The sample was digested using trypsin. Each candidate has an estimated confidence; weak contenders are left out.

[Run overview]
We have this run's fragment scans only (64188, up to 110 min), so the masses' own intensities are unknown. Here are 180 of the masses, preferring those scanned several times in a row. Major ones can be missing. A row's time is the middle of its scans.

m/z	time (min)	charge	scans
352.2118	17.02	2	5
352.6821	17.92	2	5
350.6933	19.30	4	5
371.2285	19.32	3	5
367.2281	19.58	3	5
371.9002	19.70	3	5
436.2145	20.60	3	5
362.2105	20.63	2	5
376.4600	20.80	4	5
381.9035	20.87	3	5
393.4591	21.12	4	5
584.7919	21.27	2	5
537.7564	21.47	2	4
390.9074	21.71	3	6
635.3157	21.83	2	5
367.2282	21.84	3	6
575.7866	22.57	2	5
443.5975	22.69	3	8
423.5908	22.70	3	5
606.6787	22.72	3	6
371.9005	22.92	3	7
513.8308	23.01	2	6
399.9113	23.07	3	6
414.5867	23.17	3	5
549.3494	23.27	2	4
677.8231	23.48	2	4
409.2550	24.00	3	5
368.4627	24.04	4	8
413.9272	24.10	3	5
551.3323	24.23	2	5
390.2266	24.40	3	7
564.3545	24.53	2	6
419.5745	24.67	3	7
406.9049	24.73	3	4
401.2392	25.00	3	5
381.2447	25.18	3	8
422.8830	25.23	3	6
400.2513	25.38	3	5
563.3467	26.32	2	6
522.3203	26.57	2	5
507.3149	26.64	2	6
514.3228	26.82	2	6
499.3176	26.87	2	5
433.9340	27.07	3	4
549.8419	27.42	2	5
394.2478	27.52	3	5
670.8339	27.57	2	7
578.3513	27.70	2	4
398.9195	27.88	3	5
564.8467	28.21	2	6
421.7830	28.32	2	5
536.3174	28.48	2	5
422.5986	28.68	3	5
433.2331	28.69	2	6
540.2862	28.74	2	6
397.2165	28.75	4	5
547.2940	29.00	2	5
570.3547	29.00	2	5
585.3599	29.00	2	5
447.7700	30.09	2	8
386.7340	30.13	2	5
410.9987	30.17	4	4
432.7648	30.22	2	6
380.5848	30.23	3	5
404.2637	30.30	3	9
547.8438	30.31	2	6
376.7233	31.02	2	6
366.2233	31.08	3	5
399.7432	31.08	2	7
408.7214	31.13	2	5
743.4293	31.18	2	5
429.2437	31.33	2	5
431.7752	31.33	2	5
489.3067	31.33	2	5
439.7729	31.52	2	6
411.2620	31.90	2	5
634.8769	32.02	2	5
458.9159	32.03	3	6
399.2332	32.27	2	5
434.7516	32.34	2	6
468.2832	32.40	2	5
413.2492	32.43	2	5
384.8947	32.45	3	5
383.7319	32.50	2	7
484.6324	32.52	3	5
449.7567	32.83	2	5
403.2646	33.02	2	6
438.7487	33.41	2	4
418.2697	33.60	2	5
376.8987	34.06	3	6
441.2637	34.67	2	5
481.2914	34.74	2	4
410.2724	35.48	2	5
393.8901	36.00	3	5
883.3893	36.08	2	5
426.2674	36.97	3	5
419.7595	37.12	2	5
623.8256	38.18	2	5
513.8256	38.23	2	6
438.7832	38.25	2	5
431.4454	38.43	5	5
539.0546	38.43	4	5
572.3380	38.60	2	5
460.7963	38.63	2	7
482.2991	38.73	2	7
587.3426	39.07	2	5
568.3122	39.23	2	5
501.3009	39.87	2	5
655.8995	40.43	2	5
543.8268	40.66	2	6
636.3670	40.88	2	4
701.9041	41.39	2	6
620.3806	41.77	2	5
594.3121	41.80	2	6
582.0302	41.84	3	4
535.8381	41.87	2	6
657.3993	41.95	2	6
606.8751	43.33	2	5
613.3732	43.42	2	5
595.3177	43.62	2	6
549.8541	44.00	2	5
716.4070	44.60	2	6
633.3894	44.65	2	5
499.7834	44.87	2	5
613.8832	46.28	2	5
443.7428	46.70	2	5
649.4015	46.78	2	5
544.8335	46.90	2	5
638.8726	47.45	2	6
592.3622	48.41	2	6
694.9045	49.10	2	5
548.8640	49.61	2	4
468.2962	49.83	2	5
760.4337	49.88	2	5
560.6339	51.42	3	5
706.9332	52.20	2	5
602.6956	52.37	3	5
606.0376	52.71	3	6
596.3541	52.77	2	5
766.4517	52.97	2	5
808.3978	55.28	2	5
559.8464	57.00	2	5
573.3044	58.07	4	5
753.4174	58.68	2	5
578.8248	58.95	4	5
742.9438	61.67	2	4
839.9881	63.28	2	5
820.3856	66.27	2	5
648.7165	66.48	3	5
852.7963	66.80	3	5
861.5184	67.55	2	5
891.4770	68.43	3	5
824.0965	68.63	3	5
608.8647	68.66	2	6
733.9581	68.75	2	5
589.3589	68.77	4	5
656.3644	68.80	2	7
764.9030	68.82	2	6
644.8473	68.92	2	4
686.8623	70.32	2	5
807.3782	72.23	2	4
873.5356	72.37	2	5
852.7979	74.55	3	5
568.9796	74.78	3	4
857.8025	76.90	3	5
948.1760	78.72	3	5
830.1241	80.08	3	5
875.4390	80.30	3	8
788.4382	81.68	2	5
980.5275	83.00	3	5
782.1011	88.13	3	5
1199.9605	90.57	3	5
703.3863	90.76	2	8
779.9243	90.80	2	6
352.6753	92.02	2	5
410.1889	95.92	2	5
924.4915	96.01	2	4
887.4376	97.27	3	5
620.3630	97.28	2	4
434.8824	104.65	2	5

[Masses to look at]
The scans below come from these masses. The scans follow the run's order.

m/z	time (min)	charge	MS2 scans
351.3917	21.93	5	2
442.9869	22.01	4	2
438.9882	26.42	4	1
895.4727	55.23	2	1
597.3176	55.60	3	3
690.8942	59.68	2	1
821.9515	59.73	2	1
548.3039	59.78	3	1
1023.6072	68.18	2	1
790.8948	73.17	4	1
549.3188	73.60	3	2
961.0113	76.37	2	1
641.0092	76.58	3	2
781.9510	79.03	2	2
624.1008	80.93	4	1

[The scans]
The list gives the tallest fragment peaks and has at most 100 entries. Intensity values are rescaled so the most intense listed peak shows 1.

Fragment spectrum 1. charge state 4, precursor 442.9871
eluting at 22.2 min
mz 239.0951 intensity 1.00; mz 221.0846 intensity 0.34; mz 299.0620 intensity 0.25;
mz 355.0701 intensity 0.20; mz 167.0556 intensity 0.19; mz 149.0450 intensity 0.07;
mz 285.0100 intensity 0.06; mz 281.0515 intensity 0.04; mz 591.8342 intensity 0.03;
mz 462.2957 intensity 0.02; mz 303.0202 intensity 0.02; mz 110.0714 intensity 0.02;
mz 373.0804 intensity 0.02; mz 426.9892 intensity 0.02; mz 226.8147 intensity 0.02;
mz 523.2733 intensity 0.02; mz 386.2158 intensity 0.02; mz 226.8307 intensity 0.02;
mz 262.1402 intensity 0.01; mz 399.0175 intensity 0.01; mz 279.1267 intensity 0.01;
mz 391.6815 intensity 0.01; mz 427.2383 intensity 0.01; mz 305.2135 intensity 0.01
Top hit: [TMTpro]-AK[TMTpro]DSGDHQM[Oxidation]R
Confidence in the match: 0.60
Ion assignments:
| m/z | ion |
|---|---|
| 110.0714 | imm. H |
| 305.2135 | cleaved tag |
| 386.2158 | y3-CH4SO |
| 426.9892 | p-CH4SO^4 |
| 427.2383 | p-CH4SO^4 M+1 |
| 462.2957 | b3^2 |
| 523.2733 | y4-CH4SO |
| 591.8342 | b6^2 |

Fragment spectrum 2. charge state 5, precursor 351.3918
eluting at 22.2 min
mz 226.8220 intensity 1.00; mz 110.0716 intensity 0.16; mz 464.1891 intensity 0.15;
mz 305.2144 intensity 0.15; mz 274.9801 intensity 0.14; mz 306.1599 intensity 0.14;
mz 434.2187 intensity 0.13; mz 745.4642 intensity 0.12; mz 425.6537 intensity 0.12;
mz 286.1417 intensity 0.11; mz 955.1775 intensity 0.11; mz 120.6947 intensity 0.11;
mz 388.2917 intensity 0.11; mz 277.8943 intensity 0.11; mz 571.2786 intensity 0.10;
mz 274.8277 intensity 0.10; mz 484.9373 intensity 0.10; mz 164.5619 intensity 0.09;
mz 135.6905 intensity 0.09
Top hit: [TMTpro]-AK[TMTpro]DSGDHQMR
Confidence in the match: 0.90
Ion assignments:
| m/z | ion |
|---|---|
| 110.0716 | imm. H |
| 286.1417 | y4^2 |
| 305.2144 | cleaved tag |
| 306.1599 | y2 |
| 434.2187 | y3 |
| 464.1891 | y8-H2O^2 |
| 571.2786 | y4 |

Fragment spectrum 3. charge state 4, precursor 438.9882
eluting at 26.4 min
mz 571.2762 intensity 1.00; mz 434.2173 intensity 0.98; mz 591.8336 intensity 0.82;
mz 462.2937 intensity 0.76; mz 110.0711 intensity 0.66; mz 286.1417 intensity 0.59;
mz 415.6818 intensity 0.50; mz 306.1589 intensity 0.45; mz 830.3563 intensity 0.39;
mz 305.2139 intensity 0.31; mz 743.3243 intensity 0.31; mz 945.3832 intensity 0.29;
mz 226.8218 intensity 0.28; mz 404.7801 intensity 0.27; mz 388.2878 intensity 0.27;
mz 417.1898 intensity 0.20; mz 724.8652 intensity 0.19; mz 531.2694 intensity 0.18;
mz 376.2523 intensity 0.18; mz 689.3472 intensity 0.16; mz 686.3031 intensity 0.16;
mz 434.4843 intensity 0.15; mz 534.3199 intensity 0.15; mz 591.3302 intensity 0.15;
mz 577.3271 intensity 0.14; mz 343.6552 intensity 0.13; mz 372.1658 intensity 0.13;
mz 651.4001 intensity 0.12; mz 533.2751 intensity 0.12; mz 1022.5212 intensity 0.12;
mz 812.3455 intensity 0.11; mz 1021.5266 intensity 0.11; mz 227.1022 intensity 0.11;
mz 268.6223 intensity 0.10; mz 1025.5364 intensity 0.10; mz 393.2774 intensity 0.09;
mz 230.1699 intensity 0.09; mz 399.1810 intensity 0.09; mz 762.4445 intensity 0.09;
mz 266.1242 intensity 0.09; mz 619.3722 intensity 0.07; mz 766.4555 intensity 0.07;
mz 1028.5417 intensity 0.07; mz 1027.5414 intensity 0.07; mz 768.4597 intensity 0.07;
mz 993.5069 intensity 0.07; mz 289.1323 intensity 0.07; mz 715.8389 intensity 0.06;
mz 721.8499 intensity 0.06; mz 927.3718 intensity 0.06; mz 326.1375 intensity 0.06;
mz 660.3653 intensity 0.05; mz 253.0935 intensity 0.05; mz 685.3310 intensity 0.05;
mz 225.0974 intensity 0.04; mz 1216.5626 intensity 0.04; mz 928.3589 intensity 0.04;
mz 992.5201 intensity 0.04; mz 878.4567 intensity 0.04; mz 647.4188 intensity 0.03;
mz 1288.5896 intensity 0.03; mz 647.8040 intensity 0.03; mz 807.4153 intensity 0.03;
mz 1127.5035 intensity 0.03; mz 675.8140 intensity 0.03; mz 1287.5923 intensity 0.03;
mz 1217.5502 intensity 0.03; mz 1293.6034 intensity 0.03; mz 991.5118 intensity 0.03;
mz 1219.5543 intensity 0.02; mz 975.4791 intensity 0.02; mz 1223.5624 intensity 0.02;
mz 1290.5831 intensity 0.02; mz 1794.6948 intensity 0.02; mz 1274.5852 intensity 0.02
The same neutral mass as scan 2, in a different charge state, but 4 min later. Shared peaks include that scan's y2, y3, y4 and y4^2.
Top hit: [TMTpro]-AK[TMTpro]DSGDHQMR
Confidence in the match: 0.99
Ion assignments:
| m/z | ion |
|---|---|
| 110.0711 | imm. H |
| 225.0974 | internal DH-CO |
| 253.0935 | internal DH |
| 266.1242 | internal HQ |
| 286.1417 | y4^2 |
| 289.1323 | y2-NH3 |
| 305.2139 | cleaved tag |
| 306.1589 | y2 |
| 343.6552 | y5^2 |
| 372.1658 | y6^2 |
| 376.2523 | b1 |
| 404.7801 | b2^2 |
| 415.6818 | y7^2 |
| 417.1898 | y3-NH3 |
| 434.2173 | y3 |
| 434.4843 | p-H2O^4 |
| 462.2937 | b3^2 |
| 534.3199 | b5^2 |
| 571.2762 | y4 |
| 591.8336 | b6^2 |
| 660.3653 | b7^2 |
| 686.3031 | y5 |
| 689.3472 | y9^2 |
| 743.3243 | y6 |
| 812.3455 | y7-H2O |
| 830.3563 | y7 |
| 927.3718 | y8-H2O |
| 928.3589 | y8-NH3 |
| 945.3832 | y8 |

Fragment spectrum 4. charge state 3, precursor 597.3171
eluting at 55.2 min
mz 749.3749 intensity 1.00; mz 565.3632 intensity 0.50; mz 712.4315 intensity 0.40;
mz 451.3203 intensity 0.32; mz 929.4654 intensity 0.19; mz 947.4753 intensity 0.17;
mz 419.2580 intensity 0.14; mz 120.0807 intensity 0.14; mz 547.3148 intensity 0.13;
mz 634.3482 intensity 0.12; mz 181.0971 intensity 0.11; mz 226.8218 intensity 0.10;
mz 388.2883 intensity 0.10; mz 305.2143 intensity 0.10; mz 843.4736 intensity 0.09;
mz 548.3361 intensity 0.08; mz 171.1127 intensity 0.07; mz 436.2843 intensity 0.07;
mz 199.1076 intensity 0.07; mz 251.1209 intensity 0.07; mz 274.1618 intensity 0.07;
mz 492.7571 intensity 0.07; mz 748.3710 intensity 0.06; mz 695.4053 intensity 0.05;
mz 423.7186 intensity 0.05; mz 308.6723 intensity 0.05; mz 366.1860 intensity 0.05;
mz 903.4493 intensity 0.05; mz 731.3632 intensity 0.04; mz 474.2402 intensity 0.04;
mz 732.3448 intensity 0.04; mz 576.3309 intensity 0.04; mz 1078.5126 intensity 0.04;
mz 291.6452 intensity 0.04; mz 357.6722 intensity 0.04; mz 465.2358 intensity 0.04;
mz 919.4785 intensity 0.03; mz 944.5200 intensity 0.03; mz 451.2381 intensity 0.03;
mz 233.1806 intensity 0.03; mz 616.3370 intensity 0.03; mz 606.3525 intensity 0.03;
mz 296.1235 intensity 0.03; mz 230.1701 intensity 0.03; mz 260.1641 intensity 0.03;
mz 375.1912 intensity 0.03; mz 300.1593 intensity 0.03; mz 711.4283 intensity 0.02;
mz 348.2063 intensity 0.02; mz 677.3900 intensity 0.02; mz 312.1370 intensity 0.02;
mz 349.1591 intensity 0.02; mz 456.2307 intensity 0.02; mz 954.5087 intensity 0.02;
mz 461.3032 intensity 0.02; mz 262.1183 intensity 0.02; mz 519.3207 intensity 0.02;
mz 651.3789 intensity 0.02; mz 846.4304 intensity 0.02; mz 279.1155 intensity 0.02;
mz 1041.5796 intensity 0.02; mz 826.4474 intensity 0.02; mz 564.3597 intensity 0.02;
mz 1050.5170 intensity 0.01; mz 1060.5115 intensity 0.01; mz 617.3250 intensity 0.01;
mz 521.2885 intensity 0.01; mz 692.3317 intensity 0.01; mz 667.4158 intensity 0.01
Top hit: [TMTpro]-NQSDPTMFNK[TMTpro]
Confidence in the match: 0.99
Ion assignments:
| m/z | ion |
|---|---|
| 120.0807 | imm. F |
| 171.1127 | internal PT-CO |
| 181.0971 | internal PT-H2O |
| 199.1076 | internal PT |
| 251.1209 | internal MF-CO |
| 262.1183 | internal FN |
| 279.1155 | internal MF |
| 305.2143 | cleaved tag |
| 348.2063 | y3-NH3^2 |
| 419.2580 | b1 |
| 451.3203 | y1 |
| 519.3207 | a2 |
| 521.2885 | y6^2 |
| 547.3148 | b2 |
| 548.3361 | y2-NH3 |
| 565.3632 | y2 |
| 606.3525 | a3 |
| 616.3370 | b3-H2O |
| 617.3250 | b3-NH3 |
| 634.3482 | b3 |
| 695.4053 | y3-NH3 |
| 712.4315 | y3 |
| 731.3632 | b4-H2O |
| 732.3448 | b4-NH3 |
| 749.3749 | b4 |
| 826.4474 | y4-NH3 |
| 843.4736 | y4 |
| 846.4304 | b5 |
| 919.4785 | a6 |
| 929.4654 | b6-H2O |
| 944.5200 | y5 |
| 947.4753 | b6 |
| 1041.5796 | y6 |
| 1050.5170 | a7 |
| 1060.5115 | b7-H2O |
| 1078.5126 | b7 |

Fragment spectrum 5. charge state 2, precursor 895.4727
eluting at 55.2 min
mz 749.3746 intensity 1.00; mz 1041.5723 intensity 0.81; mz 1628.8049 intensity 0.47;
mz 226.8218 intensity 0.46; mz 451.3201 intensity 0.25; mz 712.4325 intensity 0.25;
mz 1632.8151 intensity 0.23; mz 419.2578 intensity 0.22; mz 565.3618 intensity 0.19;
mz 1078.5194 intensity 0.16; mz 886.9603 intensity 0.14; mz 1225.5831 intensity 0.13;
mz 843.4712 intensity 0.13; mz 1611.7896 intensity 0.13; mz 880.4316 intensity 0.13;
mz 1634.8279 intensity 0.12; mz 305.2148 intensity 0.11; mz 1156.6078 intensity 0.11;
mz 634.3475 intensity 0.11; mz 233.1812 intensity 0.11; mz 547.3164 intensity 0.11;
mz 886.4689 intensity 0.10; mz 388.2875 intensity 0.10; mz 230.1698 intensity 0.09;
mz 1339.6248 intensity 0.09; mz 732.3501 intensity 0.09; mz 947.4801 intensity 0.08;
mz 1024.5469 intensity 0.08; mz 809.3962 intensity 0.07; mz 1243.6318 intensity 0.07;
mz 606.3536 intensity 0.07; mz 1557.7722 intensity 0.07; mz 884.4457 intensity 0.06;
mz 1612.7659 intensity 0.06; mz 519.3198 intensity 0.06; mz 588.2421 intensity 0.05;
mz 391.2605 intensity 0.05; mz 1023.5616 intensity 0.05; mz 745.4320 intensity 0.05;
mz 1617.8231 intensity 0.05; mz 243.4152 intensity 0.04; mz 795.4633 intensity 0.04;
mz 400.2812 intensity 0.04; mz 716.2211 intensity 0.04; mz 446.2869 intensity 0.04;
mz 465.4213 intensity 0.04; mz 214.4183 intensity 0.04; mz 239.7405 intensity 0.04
The same neutral mass as scan 4, in a different charge state and at about the same time. The peaks in common include that scan's b4, b6, b7, y1, y2, y3, y4 and y6.
Top hit: [TMTpro]-NQSDPTMFNK[TMTpro]
Confidence in the match: 0.99
Ion assignments:
| m/z | ion |
|---|---|
| 305.2148 | cleaved tag |
| 391.2605 | a1 |
| 419.2578 | b1 |
| 451.3201 | y1 |
| 519.3198 | a2 |
| 547.3164 | b2 |
| 565.3618 | y2 |
| 606.3536 | a3 |
| 634.3475 | b3 |
| 712.4325 | y3 |
| 732.3501 | b4-NH3 |
| 749.3746 | b4 |
| 843.4712 | y4 |
| 886.4689 | p-H2O^2 |
| 886.9603 | p-NH3^2 |
| 947.4801 | b6 |
| 1023.5616 | y6-H2O |
| 1024.5469 | y6-NH3 |
| 1041.5723 | y6 |
| 1078.5194 | b7 |
| 1156.6078 | y7 |
| 1225.5831 | b8 |
| 1243.6318 | y8 |
| 1339.6248 | b9 |

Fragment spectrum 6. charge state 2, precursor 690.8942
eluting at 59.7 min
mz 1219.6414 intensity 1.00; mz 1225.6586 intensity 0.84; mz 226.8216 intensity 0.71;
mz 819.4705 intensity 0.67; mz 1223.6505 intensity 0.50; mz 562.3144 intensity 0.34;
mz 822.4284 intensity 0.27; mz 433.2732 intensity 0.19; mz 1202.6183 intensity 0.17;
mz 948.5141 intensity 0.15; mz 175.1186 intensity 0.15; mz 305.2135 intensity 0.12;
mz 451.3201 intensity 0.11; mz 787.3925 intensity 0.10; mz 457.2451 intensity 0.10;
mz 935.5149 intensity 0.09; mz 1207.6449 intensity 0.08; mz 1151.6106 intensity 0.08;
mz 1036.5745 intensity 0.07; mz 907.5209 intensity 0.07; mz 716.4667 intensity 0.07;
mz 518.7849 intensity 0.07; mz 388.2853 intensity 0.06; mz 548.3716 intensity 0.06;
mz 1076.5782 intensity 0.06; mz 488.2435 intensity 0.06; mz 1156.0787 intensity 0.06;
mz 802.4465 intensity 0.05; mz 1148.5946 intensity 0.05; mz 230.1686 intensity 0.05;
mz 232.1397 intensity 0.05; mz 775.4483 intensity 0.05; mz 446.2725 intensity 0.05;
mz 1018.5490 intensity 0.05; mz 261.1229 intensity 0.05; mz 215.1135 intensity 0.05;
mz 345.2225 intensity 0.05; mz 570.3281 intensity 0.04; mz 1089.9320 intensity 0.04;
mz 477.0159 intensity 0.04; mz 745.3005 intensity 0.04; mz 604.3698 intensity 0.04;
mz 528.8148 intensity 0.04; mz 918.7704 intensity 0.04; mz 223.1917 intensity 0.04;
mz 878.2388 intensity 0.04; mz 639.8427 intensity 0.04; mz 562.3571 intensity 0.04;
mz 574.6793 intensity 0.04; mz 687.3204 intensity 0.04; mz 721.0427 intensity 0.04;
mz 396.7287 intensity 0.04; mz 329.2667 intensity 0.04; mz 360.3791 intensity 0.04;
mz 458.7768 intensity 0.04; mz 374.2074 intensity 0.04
Top hit: [TMTpro]-QEPYITLGR
Confidence in the match: 0.99
Ion assignments:
| m/z | ion |
|---|---|
| 175.1186 | y1 |
| 215.1135 | y2-NH3 |
| 232.1397 | y2 |
| 305.2135 | cleaved tag |
| 345.2225 | y3 |
| 374.2074 | internal PYI |
| 433.2732 | b1 |
| 446.2725 | y4 |
| 562.3144 | b2 |
| 802.4465 | y7-NH3 |
| 819.4705 | y7 |
| 822.4284 | b4 |
| 907.5209 | a5 |
| 935.5149 | b5 |
| 948.5141 | y8 |
| 1018.5490 | b6-H2O |

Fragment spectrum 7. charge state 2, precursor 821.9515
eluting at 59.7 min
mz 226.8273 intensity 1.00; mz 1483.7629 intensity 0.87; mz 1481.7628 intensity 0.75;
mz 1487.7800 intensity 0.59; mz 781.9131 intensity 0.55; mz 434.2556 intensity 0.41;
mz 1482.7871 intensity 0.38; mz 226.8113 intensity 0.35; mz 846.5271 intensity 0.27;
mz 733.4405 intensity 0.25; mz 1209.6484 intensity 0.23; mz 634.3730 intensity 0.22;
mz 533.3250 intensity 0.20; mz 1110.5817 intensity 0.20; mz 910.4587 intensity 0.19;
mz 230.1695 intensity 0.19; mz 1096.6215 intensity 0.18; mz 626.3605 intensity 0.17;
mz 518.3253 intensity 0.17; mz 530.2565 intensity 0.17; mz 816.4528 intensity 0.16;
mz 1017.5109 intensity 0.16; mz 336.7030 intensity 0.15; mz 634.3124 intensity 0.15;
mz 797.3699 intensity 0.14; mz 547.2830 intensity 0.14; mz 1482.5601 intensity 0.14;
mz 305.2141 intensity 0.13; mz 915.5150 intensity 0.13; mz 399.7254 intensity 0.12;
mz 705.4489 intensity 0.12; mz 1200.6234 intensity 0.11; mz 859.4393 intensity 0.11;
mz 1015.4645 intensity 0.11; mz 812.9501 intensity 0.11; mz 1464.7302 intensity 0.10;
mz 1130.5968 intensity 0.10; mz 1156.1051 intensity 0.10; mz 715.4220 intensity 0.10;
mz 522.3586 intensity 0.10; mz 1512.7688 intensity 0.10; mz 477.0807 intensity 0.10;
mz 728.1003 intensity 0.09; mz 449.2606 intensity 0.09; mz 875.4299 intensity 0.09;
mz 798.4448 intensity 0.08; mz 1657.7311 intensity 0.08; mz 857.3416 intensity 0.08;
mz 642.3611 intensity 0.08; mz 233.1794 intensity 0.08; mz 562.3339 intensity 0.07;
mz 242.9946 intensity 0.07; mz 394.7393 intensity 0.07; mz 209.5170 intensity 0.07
Top hit: [TMTpro]-EVTVLYSPSSTR
Confidence in the match: 0.99
Ion assignments:
| m/z | ion |
|---|---|
| 305.2141 | cleaved tag |
| 434.2556 | b1 |
| 530.2565 | y5-NH3 |
| 533.3250 | b2 |
| 547.2830 | y5 |
| 634.3124 | y6 |
| 634.3730 | b3 |
| 705.4489 | a4 |
| 715.4220 | b4-H2O |
| 733.4405 | b4 |
| 797.3699 | y7 |
| 812.9501 | p-H2O^2 |
| 846.5271 | b5 |
| 910.4587 | y8 |
| 1096.6215 | b7 |
| 1110.5817 | y10 |
| 1209.6484 | y11 |

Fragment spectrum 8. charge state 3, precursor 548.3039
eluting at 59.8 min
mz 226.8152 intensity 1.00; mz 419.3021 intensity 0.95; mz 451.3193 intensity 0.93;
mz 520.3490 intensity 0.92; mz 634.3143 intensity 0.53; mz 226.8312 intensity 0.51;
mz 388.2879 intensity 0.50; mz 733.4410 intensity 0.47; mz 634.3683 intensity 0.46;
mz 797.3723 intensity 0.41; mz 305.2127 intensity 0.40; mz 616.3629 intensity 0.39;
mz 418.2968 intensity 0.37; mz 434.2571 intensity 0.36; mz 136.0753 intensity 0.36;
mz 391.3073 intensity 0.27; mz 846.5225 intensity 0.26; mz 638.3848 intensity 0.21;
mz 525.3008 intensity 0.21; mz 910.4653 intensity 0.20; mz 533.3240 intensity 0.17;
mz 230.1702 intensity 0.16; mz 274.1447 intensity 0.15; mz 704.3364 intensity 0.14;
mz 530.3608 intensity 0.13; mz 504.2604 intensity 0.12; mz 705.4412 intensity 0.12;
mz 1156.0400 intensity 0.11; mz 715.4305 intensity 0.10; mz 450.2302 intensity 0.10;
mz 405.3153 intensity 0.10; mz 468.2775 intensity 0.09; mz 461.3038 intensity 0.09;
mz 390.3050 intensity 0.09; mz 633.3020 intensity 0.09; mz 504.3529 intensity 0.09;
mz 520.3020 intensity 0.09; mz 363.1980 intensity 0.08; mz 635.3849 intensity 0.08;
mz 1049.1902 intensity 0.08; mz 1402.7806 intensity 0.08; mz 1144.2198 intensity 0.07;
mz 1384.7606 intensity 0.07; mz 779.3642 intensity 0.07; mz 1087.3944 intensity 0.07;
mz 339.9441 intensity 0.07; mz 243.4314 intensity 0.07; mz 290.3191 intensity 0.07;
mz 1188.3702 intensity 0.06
Same neutral mass as scan 7, at another charge and at about the same time. Recurring here: that scan's b1, b2, b3, b4, b5, y6, y7 and y8.
Top hit: [TMTpro]-EVTVLYSPSSTR
Confidence in the match: 0.99
Ion assignments:
| m/z | ion |
|---|---|
| 136.0753 | imm. Y |
| 274.1447 | y5^2 |
| 305.2127 | cleaved tag |
| 363.1980 | y3 |
| 434.2571 | b1 |
| 450.2302 | y4 |
| 533.3240 | b2 |
| 616.3629 | b3-H2O |
| 634.3143 | y6 |
| 634.3683 | b3 |
| 705.4412 | a4 |
| 715.4305 | b4-H2O |
| 733.4410 | b4 |
| 779.3642 | y7-H2O |
| 797.3723 | y7 |
| 846.5225 | b5 |
| 910.4653 | y8 |

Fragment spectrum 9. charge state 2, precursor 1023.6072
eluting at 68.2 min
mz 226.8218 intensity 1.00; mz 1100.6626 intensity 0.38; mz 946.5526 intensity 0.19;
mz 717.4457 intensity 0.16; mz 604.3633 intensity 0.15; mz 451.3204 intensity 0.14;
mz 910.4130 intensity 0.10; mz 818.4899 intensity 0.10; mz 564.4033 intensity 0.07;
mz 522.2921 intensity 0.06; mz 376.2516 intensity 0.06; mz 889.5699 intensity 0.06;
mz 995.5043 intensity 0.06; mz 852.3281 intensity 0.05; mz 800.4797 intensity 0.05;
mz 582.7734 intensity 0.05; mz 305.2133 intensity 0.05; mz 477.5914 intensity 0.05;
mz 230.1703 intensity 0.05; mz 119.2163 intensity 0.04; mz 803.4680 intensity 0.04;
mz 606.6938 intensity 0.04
Top hit: [TMTpro]-AVEITQPGGPEVLK[TMTpro]
Confidence in the match: 0.99
Ion assignments:
| m/z | ion |
|---|---|
| 305.2133 | cleaved tag |
| 376.2516 | b1 |
| 451.3204 | y1 |
| 564.4033 | y2 |
| 604.3633 | b3 |
| 717.4457 | b4 |
| 800.4797 | b5-H2O |
| 818.4899 | b5 |
| 889.5699 | y5 |
| 946.5526 | b6 |
| 1100.6626 | y8 |

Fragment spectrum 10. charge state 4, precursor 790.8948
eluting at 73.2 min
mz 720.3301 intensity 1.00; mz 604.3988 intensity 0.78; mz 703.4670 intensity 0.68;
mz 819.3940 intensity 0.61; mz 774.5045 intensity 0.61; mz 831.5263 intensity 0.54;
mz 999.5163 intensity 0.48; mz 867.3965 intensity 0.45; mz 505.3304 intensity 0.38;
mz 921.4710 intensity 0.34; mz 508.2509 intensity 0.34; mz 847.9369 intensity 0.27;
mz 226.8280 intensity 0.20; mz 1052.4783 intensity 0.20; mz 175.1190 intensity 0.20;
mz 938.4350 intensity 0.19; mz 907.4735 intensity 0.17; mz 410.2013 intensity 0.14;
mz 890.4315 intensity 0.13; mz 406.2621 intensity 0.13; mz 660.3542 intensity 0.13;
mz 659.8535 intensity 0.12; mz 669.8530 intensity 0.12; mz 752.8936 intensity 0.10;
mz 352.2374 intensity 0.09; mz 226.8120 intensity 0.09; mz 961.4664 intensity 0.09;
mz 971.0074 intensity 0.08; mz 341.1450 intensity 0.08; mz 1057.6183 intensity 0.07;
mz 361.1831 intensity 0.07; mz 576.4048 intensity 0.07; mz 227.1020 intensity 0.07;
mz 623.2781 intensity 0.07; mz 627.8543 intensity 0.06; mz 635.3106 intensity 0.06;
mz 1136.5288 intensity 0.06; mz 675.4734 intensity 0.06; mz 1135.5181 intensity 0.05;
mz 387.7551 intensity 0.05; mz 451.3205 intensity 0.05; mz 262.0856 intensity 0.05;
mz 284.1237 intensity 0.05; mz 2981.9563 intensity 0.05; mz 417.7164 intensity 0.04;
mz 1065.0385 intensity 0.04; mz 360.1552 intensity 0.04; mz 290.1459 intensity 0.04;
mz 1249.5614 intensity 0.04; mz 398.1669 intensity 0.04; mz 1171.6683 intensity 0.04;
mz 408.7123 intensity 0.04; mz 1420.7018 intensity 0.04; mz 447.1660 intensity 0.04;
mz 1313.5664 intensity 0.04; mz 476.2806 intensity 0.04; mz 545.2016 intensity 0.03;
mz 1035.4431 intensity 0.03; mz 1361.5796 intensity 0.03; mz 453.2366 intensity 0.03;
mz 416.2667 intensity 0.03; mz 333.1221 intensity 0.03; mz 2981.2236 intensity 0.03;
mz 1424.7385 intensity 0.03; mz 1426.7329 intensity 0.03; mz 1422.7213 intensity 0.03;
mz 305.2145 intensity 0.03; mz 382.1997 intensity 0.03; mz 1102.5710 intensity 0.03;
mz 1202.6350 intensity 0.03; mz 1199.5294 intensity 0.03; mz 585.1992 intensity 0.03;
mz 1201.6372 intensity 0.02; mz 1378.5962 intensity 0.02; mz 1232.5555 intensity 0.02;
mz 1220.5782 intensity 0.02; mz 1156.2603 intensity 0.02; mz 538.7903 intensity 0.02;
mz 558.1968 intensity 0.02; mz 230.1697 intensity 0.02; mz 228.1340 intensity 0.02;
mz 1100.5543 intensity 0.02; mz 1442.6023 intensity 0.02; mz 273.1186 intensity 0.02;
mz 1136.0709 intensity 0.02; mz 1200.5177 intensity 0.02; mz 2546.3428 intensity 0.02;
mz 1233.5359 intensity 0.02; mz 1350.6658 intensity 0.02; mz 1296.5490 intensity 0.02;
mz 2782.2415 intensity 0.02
Top hit: [TMTpro]-GNPTVEAEVHLEGGFVGMAAAPSGASTGSR
Confidence in the match: 0.90
Ion assignments:
| m/z | ion |
|---|---|
| 175.1190 | y1 |
| 305.2145 | cleaved tag |
| 410.2013 | y9^2 |
| 476.2806 | b2 |
| 635.3106 | y7 |
| 669.8530 | b10^2 |
| 819.3940 | y9 |
| 847.9369 | b14^2 |
| 890.4315 | y10 |
| 921.4710 | b15^2 |
| 961.4664 | y11 |
| 971.0074 | b16^2 |
| 999.5163 | b17^2 |
| 1065.0385 | b18^2 |
| 1100.5543 | b19^2 |
| 1102.5710 | b8 |
| 1136.0709 | b20^2 |
| 1201.6372 | b9 |
| 1202.6350 | b9 M+1 |
| 1220.5782 | y14 |
Probably mixed in: [TMTpro]-TVVVAGPENM[Oxidation]NAFPDFADR/3 at m/z 790.73, with y2 290.1459, y3 361.1831, b2 505.3304, y4 508.2509, b3 604.3988, y5 623.2781, b4 703.4670, y6 720.3301, b5 774.5045, b6 831.5263, y7 867.3965, y8 938.4350, y9 1052.4783, b8 1057.6183, b9 1171.6683, y11 1313.5664, y12 1442.6023

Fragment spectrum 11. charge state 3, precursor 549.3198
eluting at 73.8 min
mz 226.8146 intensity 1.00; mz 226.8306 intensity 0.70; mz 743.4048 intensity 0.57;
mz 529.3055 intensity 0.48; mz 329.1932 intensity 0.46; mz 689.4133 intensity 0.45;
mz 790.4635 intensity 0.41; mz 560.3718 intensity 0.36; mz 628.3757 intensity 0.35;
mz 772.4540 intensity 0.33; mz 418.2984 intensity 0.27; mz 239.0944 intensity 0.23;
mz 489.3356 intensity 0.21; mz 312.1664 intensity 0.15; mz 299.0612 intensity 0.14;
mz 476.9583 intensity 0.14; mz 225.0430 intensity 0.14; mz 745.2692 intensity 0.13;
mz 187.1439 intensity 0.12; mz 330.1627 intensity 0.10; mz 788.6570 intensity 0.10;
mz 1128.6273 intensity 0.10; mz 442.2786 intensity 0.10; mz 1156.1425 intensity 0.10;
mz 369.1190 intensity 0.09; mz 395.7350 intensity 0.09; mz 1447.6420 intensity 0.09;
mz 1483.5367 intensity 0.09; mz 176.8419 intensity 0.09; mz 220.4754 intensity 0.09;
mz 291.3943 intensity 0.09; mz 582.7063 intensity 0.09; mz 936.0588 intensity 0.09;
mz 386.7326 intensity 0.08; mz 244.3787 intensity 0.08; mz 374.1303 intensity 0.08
Top hit: [TMTpro]-LAAETIDVSLPGR
Confidence in the match: 0.99
Ion assignments:
| m/z | ion |
|---|---|
| 312.1664 | y3-NH3 |
| 329.1932 | y3 |
| 418.2984 | b1 |
| 442.2786 | y4 |
| 489.3356 | b2 |
| 529.3055 | y5 |
| 560.3718 | b3 |
| 628.3757 | y6 |
| 689.4133 | b4 |
| 743.4048 | y7 |
| 772.4540 | b5-H2O |
| 790.4635 | b5 |

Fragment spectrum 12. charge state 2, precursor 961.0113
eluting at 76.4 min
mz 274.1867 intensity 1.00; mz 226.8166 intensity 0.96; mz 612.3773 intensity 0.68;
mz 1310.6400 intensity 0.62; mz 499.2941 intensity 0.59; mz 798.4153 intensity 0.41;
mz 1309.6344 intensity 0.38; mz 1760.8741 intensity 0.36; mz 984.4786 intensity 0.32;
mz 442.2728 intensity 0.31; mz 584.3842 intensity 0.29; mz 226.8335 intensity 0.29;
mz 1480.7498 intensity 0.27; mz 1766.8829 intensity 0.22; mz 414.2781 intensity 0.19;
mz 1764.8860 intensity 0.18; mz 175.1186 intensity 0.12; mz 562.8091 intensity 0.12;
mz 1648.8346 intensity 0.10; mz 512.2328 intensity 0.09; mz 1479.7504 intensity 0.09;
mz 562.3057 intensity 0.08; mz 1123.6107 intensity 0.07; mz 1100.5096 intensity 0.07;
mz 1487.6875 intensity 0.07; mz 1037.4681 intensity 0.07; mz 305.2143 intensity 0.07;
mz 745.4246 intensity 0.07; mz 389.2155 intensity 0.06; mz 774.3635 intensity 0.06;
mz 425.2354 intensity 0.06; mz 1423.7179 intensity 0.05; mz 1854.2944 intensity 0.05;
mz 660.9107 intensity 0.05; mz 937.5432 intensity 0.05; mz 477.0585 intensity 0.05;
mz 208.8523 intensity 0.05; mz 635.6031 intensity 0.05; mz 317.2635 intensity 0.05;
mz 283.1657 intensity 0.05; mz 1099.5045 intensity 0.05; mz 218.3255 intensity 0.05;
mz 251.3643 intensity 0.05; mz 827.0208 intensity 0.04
Top hit: [TMTpro]-HGIPIDADYVFDVR
Confidence in the match: 0.99
Ion assignments:
| m/z | ion |
|---|---|
| 175.1186 | y1 |
| 274.1867 | y2 |
| 305.2143 | cleaved tag |
| 389.2155 | y3 |
| 414.2781 | a1 |
| 442.2728 | b1 |
| 499.2941 | b2 |
| 512.2328 | internal PIDAD |
| 562.3057 | b8^2 |
| 584.3842 | a3 |
| 612.3773 | b3 |
| 798.4153 | y6 |
| 937.5432 | b6 |
| 984.4786 | y8 |
| 1099.5045 | y9 |
| 1123.6107 | b8 |
| 1309.6344 | y11 |
| 1479.7504 | y13 |

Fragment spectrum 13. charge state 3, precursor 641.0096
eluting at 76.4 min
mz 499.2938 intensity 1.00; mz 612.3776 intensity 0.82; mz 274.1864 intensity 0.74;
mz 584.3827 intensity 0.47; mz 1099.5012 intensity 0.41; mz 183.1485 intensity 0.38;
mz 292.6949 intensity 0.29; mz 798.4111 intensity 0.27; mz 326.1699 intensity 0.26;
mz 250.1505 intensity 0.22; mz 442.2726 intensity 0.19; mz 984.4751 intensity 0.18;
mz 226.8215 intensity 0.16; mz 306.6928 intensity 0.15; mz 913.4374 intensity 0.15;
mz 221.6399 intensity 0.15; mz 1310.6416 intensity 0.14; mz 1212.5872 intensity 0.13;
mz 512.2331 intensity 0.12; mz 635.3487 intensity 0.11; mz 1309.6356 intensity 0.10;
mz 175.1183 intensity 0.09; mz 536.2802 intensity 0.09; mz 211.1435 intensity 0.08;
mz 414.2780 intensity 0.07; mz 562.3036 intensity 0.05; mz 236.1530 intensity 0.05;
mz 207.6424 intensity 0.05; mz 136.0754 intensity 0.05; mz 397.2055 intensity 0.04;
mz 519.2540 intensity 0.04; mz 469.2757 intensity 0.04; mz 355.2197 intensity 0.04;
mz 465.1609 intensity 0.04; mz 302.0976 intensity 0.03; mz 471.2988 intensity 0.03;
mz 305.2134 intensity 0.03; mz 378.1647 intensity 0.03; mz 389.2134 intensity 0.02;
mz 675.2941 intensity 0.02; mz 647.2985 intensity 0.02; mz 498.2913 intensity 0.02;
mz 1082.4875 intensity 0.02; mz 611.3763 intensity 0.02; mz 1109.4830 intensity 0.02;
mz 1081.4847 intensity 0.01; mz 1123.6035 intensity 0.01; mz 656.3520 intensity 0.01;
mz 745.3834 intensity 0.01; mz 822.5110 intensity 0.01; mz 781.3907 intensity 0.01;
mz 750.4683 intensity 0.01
Same neutral mass as scan 12, at another charge and at about the same time. The peaks in common include scan 12's b8^2, y1, y2, y3, y6, y8, y9 and y11.
Top hit: [TMTpro]-HGIPIDADYVFDVR
Confidence in the match: 0.99
Ion assignments:
| m/z | ion |
|---|---|
| 136.0754 | imm. Y |
| 175.1183 | y1 |
| 183.1485 | internal IP-CO |
| 211.1435 | internal IP |
| 221.6399 | b1^2 |
| 250.1505 | b2^2 |
| 274.1864 | y2 |
| 302.0976 | internal DAD |
| 305.2134 | cleaved tag |
| 306.6928 | b3^2 |
| 326.1699 | internal PID |
| 355.2197 | b4^2 |
| 378.1647 | internal DYV |
| 389.2134 | y3 |
| 397.2055 | internal PIDA |
| 414.2780 | a1 |
| 442.2726 | b1 |
| 465.1609 | internal DADY |
| 469.2757 | b6^2 |
| 471.2988 | a2 |
| 499.2938 | b2 |
| 512.2331 | internal PIDAD |
| 519.2540 | y4-NH3 |
| 536.2802 | y4 |
| 562.3036 | b8^2 |
| 584.3827 | a3 |
| 612.3776 | b3 |
| 635.3487 | y5 |
| 675.2941 | internal PIDADY |
| 781.3907 | y6-NH3 |
| 798.4111 | y6 |
| 822.5110 | b5 |
| 913.4374 | y7 |
| 984.4751 | y8 |
| 1081.4847 | y9-H2O |
| 1082.4875 | y9-H2O M+1 |
| 1099.5012 | y9 |
| 1123.6035 | b8 |
| 1212.5872 | y10 |
| 1309.6356 | y11 |
| 1310.6416 | y11 M+1 |

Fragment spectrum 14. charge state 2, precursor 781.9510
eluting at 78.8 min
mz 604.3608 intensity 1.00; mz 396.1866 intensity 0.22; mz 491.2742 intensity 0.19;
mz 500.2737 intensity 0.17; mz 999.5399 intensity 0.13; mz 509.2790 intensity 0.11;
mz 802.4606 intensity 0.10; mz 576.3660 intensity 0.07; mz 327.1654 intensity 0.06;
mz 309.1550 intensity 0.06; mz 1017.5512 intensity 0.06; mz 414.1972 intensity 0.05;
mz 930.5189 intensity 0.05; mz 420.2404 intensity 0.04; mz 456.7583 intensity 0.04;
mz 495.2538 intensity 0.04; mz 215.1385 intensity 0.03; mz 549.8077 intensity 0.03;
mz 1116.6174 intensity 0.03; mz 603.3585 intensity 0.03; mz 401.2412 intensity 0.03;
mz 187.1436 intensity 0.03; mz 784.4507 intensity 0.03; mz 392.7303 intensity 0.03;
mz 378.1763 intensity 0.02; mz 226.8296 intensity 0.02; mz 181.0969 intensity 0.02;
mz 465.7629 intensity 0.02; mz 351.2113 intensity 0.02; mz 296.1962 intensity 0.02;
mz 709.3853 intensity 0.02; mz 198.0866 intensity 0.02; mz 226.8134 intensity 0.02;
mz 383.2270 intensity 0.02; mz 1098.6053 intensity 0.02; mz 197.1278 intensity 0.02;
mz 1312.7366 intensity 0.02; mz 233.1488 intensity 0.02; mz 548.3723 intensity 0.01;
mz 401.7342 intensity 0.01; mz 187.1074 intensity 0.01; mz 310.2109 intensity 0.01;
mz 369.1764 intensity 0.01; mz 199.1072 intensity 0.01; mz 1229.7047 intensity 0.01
Top hit: [TMTpro]-DAIPTQSVLTIT
Confidence in the match: 0.99
Ion assignments:
| m/z | ion |
|---|---|
| 181.0969 | internal PT-H2O |
| 187.1074 | internal SV |
| 199.1072 | internal PT |
| 215.1385 | y2-H2O |
| 233.1488 | y2 |
| 309.1550 | internal PTQ-H2O |
| 327.1654 | internal PTQ |
| 383.2270 | internal AIPT |
| 401.2412 | internal SVLT |
| 414.1972 | internal PTQS |
| 420.2404 | b1 |
| 491.2742 | b2 |
| 576.3660 | a3 |
| 604.3608 | b3 |
| 784.4507 | b5-H2O |
| 802.4606 | b5 |
| 930.5189 | b6 |
| 999.5399 | b7-H2O |
| 1017.5512 | b7 |
| 1098.6053 | b8-H2O |
| 1116.6174 | b8 |
| 1229.7047 | b9 |
| 1312.7366 | b10-H2O |

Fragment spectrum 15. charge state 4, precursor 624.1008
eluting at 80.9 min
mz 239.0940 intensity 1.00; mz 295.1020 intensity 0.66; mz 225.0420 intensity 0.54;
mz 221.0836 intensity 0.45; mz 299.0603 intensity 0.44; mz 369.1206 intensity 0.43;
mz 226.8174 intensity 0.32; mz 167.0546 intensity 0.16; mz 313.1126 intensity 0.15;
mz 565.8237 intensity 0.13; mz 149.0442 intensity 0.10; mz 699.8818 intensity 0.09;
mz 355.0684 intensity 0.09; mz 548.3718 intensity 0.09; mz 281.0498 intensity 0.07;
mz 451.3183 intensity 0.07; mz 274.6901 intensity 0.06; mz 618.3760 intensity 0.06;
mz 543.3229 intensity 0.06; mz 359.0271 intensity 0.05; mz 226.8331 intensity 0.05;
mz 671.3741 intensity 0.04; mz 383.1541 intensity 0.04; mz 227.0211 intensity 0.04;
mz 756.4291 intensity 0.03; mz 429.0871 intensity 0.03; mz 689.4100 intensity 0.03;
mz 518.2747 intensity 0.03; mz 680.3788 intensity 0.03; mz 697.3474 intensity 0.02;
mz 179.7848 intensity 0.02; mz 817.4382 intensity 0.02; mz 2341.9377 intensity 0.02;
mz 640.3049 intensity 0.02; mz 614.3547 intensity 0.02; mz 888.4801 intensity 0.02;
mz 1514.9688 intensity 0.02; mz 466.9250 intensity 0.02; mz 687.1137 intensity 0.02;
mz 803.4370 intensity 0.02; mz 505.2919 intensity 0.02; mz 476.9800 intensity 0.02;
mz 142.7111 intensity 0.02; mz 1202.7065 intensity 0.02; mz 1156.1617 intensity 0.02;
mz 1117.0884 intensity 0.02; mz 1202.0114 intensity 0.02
Top hit: [TMTpro]-AELAATELVEHQFTTPK[TMTpro]
Confidence in the match: 0.90
Ion assignments:
| m/z | ion |
|---|---|
| 274.6901 | y2^2 |
| 451.3183 | y1 |
| 505.2919 | b2 |
| 548.3718 | y2 |
| 618.3760 | b3 |
| 689.4100 | b4 |

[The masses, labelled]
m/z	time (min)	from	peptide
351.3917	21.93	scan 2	[TMTpro]-AK[TMTpro]DSGDHQMR
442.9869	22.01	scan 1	[TMTpro]-AK[TMTpro]DSGDHQM[Oxidation]R (uncertain)
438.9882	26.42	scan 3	[TMTpro]-AK[TMTpro]DSGDHQMR
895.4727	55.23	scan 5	[TMTpro]-NQSDPTMFNK[TMTpro]
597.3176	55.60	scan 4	[TMTpro]-NQSDPTMFNK[TMTpro]
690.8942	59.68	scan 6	[TMTpro]-QEPYITLGR
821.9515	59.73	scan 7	[TMTpro]-EVTVLYSPSSTR
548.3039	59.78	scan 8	[TMTpro]-EVTVLYSPSSTR
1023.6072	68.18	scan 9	[TMTpro]-AVEITQPGGPEVLK[TMTpro]
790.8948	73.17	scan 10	[TMTpro]-GNPTVEAEVHLEGGFVGMAAAPSGASTGSR
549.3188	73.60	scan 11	[TMTpro]-LAAETIDVSLPGR
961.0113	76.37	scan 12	[TMTpro]-HGIPIDADYVFDVR
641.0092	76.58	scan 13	[TMTpro]-HGIPIDADYVFDVR
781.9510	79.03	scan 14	[TMTpro]-DAIPTQSVLTIT
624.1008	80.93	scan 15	[TMTpro]-AELAATELVEHQFTTPK[TMTpro]